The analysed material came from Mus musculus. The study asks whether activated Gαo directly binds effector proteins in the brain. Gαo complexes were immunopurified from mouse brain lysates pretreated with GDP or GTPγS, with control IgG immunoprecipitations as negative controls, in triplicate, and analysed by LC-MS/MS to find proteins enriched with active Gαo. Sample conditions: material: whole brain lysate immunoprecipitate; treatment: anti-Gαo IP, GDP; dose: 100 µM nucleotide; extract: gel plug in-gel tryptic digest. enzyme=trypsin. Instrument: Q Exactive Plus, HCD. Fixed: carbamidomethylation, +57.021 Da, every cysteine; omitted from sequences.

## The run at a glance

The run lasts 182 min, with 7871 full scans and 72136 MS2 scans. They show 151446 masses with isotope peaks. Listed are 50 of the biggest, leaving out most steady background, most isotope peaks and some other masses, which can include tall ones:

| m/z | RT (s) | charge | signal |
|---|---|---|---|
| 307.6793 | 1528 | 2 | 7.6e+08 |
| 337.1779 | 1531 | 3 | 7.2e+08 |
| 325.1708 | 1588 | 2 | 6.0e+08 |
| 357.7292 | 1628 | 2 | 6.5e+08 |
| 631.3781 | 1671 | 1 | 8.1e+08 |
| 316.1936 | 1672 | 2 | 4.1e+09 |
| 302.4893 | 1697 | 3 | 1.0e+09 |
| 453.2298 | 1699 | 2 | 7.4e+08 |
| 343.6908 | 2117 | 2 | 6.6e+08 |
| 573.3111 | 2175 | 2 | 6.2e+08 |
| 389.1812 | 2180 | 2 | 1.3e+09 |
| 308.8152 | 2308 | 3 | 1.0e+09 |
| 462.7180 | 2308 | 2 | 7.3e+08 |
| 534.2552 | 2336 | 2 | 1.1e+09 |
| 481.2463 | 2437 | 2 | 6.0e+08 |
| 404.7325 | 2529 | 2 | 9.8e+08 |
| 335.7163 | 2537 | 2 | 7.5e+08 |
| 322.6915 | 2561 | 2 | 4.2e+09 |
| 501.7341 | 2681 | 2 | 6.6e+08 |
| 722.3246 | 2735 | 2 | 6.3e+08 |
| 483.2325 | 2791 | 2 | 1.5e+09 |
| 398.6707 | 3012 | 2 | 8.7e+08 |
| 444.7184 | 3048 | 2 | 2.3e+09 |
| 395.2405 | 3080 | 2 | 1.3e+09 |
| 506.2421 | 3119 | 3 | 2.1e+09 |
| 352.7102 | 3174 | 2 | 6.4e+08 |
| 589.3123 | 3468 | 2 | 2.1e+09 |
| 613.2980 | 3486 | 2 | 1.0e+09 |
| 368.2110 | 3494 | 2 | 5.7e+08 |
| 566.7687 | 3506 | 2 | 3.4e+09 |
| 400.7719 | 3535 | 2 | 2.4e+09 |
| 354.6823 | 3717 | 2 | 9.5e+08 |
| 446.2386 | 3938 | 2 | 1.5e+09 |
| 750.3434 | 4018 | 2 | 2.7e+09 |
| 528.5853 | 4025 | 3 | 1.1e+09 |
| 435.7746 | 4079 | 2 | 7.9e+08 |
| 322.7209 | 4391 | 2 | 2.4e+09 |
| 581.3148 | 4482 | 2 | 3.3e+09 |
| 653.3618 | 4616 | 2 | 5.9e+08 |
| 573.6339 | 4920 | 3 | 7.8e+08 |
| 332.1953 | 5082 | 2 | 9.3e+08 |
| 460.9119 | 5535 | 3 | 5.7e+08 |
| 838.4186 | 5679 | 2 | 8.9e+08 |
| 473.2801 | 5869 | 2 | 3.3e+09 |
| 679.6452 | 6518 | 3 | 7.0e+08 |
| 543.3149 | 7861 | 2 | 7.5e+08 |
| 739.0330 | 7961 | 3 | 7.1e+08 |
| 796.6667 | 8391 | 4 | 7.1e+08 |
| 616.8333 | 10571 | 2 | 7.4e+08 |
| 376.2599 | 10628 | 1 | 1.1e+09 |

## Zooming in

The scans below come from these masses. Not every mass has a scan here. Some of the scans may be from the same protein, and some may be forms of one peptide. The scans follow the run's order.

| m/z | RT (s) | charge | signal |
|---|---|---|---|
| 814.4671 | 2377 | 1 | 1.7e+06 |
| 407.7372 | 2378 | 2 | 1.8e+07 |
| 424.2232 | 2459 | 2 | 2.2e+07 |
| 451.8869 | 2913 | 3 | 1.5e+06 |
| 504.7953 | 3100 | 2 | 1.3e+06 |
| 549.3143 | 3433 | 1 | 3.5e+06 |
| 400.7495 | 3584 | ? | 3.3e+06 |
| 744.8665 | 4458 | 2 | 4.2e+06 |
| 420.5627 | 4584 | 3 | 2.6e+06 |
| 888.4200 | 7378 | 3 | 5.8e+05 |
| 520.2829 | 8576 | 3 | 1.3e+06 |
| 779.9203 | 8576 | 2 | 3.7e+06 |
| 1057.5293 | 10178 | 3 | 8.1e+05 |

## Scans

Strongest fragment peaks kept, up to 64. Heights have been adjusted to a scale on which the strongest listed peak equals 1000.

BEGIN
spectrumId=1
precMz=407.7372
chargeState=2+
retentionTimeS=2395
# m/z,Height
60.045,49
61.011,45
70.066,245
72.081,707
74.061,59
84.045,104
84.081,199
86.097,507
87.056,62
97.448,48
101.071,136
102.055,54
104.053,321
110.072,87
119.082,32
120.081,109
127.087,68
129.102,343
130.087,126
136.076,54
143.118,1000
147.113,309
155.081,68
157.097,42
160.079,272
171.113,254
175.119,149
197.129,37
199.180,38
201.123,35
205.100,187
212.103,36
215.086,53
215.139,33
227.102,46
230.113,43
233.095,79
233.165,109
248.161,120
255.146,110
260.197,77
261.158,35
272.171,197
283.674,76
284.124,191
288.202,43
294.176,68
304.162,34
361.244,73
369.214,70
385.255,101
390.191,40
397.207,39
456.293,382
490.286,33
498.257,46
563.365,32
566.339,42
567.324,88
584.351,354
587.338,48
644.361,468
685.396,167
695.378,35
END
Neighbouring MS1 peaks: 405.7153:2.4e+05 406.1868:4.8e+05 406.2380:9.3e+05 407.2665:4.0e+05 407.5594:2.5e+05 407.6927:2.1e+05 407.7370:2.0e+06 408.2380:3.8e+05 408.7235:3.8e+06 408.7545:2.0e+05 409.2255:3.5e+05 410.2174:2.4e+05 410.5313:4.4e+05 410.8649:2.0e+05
Possible sequences:
1. AVGPEITK (confidence 99%)
Peak assignments: 147.113 y1 | 248.161 y2 | 361.244 y3 | 490.286 y4 | 587.338 y5 | 294.176 y5^2 | 644.361 y6 | 171.113 b2 | 567.324 b6 | 129.102 y1-H2O | 130.087 y1-NH3 | 143.118 a2 | 127.087 internal GP-CO | 155.081 internal GP | 157.097 internal VG | 197.129 internal IT-H2O | 215.139 internal IT | 227.102 internal PE | 284.124 internal GPE | 397.207 internal GPEI | 70.066 immonium P | 72.081 immonium V | 74.061 immonium T | 84.045 immonium E-H2O | 84.081 immonium K-NH3 | 86.097 immonium L/I | 102.055 immonium E

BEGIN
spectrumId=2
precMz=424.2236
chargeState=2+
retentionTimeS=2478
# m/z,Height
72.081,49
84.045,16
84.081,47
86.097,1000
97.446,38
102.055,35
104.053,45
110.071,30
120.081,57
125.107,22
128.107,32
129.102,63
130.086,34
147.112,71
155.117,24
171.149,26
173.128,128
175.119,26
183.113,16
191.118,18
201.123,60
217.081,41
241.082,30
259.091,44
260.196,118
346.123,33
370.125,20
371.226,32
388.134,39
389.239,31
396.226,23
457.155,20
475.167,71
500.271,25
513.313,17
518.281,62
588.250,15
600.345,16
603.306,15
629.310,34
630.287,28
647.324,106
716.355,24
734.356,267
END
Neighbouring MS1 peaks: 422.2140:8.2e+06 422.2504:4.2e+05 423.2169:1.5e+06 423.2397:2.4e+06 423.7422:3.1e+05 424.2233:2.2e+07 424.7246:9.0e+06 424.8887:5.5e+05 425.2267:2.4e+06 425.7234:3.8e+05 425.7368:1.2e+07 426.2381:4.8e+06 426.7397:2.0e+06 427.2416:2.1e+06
Possible sequences:
1. LSEEELK (confidence 50%)
2. ISEEEIK (confidence 50%)
The I/L forms fit the peaks equally well.
Peak assignments under the best match: 147.112 y1 | 260.196 y2 | 389.239 y3 | 518.281 y4 | 647.324 y5 | 734.356 y6 | 201.123 b2 | 588.250 b5 | 129.102 y1-H2O | 130.086 y1-NH3 | 371.226 y3-H2O | 500.271 y4-H2O | 629.310 y5-H2O | 183.113 b2-H2O | 173.128 a2 | 217.081 internal SE | 241.082 internal EE-H2O | 259.091 internal EE | 346.123 internal SEE | 370.125 internal EEE-H2O | 388.134 internal EEE | 475.167 internal SEEE | 84.045 immonium E-H2O | 84.081 immonium K-NH3 | 86.097 immonium L/I | 102.055 immonium E

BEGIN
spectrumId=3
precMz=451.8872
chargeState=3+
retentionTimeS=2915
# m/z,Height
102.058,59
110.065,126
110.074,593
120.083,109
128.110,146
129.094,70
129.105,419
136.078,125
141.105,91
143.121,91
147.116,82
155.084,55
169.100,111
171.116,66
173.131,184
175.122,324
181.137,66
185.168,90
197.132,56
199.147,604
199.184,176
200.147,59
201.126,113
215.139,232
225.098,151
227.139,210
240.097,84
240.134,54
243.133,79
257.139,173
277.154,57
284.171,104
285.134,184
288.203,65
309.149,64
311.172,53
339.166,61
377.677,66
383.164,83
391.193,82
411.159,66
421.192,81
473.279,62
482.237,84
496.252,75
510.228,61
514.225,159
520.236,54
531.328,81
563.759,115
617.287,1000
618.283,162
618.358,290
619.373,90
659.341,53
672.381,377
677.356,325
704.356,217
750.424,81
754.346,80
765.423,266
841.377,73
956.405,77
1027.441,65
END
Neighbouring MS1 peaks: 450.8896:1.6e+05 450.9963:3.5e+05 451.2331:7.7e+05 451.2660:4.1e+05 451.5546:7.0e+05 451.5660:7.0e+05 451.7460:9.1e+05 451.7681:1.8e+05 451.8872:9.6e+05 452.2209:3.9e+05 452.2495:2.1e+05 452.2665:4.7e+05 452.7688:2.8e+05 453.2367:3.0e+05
Possible sequences:
1. GLLNDSTFAQCK (confidence 90%)
Peak assignments: 754.346 y6 | 377.677 y6^2 | 841.377 y7 | 421.192 y7^2 | 956.405 y8

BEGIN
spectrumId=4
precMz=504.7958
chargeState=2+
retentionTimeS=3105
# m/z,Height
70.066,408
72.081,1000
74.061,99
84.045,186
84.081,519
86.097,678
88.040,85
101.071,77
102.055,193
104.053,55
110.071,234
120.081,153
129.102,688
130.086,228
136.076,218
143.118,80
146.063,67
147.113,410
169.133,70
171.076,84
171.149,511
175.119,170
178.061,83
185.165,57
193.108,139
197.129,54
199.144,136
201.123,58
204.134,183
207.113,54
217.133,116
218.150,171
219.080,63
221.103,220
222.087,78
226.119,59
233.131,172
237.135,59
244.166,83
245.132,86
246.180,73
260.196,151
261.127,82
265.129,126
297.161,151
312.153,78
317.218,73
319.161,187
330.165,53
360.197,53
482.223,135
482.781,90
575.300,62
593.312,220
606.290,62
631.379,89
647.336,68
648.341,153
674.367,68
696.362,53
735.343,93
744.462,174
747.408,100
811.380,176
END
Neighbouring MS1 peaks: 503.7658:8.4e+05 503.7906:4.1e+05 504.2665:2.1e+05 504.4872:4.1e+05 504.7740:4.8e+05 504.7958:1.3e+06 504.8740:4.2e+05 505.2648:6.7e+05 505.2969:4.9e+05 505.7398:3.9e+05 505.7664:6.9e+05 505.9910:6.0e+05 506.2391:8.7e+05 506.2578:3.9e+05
Possible sequences:
1. [Delta:H(2)C(2)]-THINTVVAK (confidence 85%)
Peak assignments: 147.113 y1 | 218.150 y2 | 317.218 y3 | 631.379 y6 | 744.462 y7 | 265.129 b2 | 129.102 y1-H2O | 130.086 y1-NH3 | 201.123 y2-NH3 | 575.300 b5-H2O | 674.367 b6-H2O | 237.135 a2 | 72.081 immonium V | 74.061 immonium T | 84.081 immonium K-NH3 | 86.097 immonium L/I | 110.071 immonium H

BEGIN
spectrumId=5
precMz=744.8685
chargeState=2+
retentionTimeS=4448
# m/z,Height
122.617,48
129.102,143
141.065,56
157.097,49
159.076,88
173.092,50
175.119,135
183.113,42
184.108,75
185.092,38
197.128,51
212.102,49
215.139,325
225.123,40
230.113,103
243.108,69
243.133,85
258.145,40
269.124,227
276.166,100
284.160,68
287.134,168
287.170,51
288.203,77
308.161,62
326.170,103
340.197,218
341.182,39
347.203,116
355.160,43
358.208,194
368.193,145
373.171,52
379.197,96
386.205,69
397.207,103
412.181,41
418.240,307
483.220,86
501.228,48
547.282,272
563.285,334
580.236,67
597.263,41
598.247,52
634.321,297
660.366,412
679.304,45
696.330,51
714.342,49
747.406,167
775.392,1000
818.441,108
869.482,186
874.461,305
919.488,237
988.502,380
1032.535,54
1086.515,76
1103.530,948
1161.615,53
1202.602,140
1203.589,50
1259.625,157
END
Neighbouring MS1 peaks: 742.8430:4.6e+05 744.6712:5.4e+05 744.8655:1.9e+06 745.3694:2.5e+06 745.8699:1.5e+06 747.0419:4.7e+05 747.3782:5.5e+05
Possible sequences:
1. AGTGVDNVDLEAATR (confidence 99%)
Peak assignments: 175.119 y1 | 276.166 y2 | 347.203 y3 | 418.240 y4 | 547.282 y5 | 660.366 y6 | 775.392 y7 | 874.461 y8 | 988.502 y9 | 1103.530 y10 | 1202.602 y11 | 1259.625 y12 | 230.113 b3 | 287.134 b4 | 386.205 b5 | 501.228 b6 | 714.342 b8 | 379.197 y7-H2O^2 | 212.102 b3-H2O | 269.124 b4-H2O | 368.193 b5-H2O | 483.220 b6-H2O | 597.263 b7-H2O | 598.247 b7-NH3 | 696.330 b8-H2O | 358.208 a5 | 129.102 internal GV-CO | 141.065 internal GT-H2O | 157.097 internal GV | 159.076 internal GT | 173.092 internal AT | 215.139 internal LE-CO | 225.123 internal LE-H2O | 243.133 internal LE | 258.145 internal TGV | 373.171 internal TGVD

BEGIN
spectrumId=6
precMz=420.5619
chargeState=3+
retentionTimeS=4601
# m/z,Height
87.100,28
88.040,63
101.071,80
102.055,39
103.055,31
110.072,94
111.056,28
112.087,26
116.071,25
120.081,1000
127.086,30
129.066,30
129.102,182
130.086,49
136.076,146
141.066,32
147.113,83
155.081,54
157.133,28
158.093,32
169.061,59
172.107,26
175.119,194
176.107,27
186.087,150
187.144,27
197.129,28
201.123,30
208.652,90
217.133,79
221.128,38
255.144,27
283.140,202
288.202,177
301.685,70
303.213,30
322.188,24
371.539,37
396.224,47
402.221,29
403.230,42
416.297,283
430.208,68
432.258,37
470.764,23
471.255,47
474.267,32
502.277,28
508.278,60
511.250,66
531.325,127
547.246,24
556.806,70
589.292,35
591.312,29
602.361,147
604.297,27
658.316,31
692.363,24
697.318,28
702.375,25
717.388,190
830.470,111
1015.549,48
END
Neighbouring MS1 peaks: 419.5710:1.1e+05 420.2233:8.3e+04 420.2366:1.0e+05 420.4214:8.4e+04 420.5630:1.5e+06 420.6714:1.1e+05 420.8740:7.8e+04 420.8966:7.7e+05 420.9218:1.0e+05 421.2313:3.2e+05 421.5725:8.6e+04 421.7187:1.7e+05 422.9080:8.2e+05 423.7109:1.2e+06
Possible sequences:
1. VEGGSLDRSALR (confidence 90%)
Peak assignments: 175.119 y1 | 288.202 y2 | 602.361 y5 | 301.685 y5^2 | 717.388 y6 | 830.470 y7 | 158.093 y1-NH3 | 201.123 a2

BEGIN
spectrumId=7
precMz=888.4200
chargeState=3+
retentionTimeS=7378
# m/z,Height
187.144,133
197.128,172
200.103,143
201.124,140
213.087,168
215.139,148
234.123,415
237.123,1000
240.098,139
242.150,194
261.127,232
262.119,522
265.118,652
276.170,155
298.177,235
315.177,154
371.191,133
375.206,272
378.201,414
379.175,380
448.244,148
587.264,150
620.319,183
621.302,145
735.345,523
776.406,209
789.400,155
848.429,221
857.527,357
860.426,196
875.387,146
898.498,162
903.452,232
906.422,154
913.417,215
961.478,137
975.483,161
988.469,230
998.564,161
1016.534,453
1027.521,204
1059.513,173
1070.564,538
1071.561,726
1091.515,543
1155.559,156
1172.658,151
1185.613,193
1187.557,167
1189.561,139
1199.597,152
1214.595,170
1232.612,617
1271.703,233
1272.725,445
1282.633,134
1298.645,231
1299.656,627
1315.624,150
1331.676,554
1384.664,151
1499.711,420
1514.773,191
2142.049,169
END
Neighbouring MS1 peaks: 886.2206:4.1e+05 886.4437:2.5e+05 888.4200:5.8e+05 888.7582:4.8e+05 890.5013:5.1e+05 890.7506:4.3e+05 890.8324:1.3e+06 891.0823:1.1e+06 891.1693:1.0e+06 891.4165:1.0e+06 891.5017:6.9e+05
Possible sequences: none found

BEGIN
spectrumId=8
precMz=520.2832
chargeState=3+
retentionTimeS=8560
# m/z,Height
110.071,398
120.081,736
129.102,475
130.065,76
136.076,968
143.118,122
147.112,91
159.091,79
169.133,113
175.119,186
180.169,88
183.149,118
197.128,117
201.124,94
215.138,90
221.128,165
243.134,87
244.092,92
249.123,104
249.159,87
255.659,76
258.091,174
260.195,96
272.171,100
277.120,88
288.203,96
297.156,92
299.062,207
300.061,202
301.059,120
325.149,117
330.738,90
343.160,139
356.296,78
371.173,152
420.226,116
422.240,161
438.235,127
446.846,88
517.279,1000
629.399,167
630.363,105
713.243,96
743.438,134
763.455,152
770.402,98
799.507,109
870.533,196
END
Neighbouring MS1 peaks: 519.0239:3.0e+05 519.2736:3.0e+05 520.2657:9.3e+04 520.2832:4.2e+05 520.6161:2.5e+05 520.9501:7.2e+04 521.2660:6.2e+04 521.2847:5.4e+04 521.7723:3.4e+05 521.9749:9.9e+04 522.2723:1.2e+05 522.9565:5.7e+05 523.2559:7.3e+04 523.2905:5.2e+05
Possible sequences:
1. ENVIMTQILPCIK (confidence 99%)
Peak assignments: 147.112 y1 | 260.195 y2 | 420.226 y3 | 517.279 y4 | 630.363 y5 | 244.092 b2 | 343.160 b3 | 129.102 y1-H2O | 325.149 b3-H2O | 438.235 b4-H2O | 371.173 internal LPC

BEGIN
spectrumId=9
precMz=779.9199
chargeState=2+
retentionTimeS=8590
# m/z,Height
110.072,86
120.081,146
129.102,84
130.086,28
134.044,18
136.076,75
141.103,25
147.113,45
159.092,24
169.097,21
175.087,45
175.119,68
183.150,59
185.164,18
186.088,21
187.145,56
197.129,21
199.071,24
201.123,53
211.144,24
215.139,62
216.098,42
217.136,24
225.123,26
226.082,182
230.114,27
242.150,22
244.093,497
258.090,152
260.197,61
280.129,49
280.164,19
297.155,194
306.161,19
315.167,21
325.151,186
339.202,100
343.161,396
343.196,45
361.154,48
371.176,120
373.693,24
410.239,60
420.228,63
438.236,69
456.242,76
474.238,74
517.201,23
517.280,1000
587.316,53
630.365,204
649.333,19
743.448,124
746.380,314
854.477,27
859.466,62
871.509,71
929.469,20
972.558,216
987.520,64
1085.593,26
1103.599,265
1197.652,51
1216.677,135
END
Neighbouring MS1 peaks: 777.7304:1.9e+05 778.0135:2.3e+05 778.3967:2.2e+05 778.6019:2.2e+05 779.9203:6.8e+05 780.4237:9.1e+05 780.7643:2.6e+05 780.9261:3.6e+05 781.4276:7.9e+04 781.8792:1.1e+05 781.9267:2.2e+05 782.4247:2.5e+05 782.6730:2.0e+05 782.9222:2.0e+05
Same neutral mass as scan 8, in a different charge state and at about the same time. Shared peaks include that scan's b2, b3, y1, y2, y3, y4 and y5.
Possible sequences:
1. ENVIMTQILPCIK (confidence 99%)
Peak assignments: 147.113 y1 | 260.197 y2 | 420.228 y3 | 517.280 y4 | 630.365 y5 | 743.448 y6 | 871.509 y7 | 972.558 y8 | 1103.599 y9 | 1216.677 y10 | 244.093 b2 | 343.161 b3 | 456.242 b4 | 929.469 b8 | 129.102 y1-H2O | 130.086 y1-NH3 | 854.477 y7-NH3 | 1085.593 y9-H2O | 226.082 b2-H2O | 325.151 b3-H2O | 438.236 b4-H2O | 216.098 a2 | 315.167 a3 | 183.150 internal LP-CO | 211.144 internal LP | 230.114 internal TQ | 242.150 internal QI | 258.090 internal PC | 343.196 internal TQI | 361.154 internal MTQ | 371.176 internal LPC | 474.238 internal IMTQ
Probable second peptide in the scan: VTIQQFQSPLPIQIPSSQATR, 3+, precursor 780.43. Ions: 175.119 y1 | 201.123 b2 | 746.380 y7 | 859.466 y8 | 987.520 y9 | 1197.652 y11

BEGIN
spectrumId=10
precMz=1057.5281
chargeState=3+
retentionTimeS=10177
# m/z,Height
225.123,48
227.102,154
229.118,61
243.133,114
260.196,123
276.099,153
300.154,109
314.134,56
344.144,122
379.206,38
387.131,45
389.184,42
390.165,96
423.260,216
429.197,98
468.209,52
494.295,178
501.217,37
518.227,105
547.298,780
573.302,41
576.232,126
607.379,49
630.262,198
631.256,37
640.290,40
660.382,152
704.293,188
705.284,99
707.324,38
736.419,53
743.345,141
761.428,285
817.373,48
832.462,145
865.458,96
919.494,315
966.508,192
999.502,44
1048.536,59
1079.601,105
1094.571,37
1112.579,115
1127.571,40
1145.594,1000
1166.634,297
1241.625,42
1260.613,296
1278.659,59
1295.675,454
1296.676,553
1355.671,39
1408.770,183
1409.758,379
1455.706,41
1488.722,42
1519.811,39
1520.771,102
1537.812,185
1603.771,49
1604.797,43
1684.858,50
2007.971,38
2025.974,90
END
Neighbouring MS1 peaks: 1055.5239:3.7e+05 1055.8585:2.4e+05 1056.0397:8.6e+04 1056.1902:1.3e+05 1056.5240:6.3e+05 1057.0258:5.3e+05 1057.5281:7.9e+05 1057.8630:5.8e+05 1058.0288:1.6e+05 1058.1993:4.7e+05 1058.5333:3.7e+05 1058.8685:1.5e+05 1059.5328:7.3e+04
Possible sequences:
1. [Acetyl]-LSEEELKQLENVLDDLDPESATLPAGFR (confidence 90%)
Peak assignments: 379.206 y3 | 547.298 y5 | 660.382 y6 | 761.428 y7 | 832.462 y8 | 919.494 y9 | 1048.536 y10 | 1145.594 y11 | 573.302 y11^2 | 1260.613 y12 | 1488.722 y14 | 1603.771 y15 | 243.133 b2 | 501.217 b4 | 630.262 b5 | 743.345 b6 | 999.502 b8 | 1112.579 b9 | 1241.625 b10 | 1355.671 b11 | 2025.974 b17 | 1127.571 y11-H2O | 1455.706 y26-H2O^2 | 225.123 b2-H2O | 1094.571 b9-H2O | 2007.971 b17-H2O | 227.102 internal PE | 229.118 internal LD | 314.134 internal PES | 344.144 internal LDD

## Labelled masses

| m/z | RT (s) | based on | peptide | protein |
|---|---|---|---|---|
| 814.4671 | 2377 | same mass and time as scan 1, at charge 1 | AVGPEITK | Ppp2r1a |
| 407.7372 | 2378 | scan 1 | AVGPEITK | Ppp2r1a |
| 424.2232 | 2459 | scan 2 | LSEEELK (I or L uncertain) | Tmod2 (or a close relative) |
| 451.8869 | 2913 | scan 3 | GLLNDSTFAQCK | Phgdh |
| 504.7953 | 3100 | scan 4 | [Delta:H(2)C(2)]-THINTVVAK | Rtn1 |
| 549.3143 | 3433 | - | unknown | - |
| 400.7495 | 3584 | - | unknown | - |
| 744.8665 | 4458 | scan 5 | AGTGVDNVDLEAATR | Phgdh |
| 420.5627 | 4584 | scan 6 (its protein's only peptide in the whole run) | VEGGSLDRSALR | Vmn2r22 (rests on one peptide) |
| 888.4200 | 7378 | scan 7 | unknown | - |
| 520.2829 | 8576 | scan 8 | ENVIMTQILPCIK | Ppp2r1a |
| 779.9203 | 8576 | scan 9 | ENVIMTQILPCIK | Ppp2r1a |
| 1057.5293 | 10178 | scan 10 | [Acetyl]-LSEEELKQLENVLDDLDPESATLPAGFR | Tmod2 |

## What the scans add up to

- Scans 1, 8 and 9: 2 peptides of Serine/threonine-protein phosphatase 2A 65 kDa regulatory subunit A alpha isoform (Ppp2r1a, Q76MZ3). These scans cover residues 273-280 and 319-331 of its 589 residues.
- Scans 2 and 10: 2 peptides of Tropomodulin-2 (Tmod2, Q9JKK7). These scans cover residues 24-51 of its 351 residues. 1 of the peptides could also come from a close relative.
- Scans 3 and 5: 2 peptides of D-3-phosphoglycerate dehydrogenase (Phgdh, Q61753). These scans cover residues 76-90 and 215-226 of its 533 residues.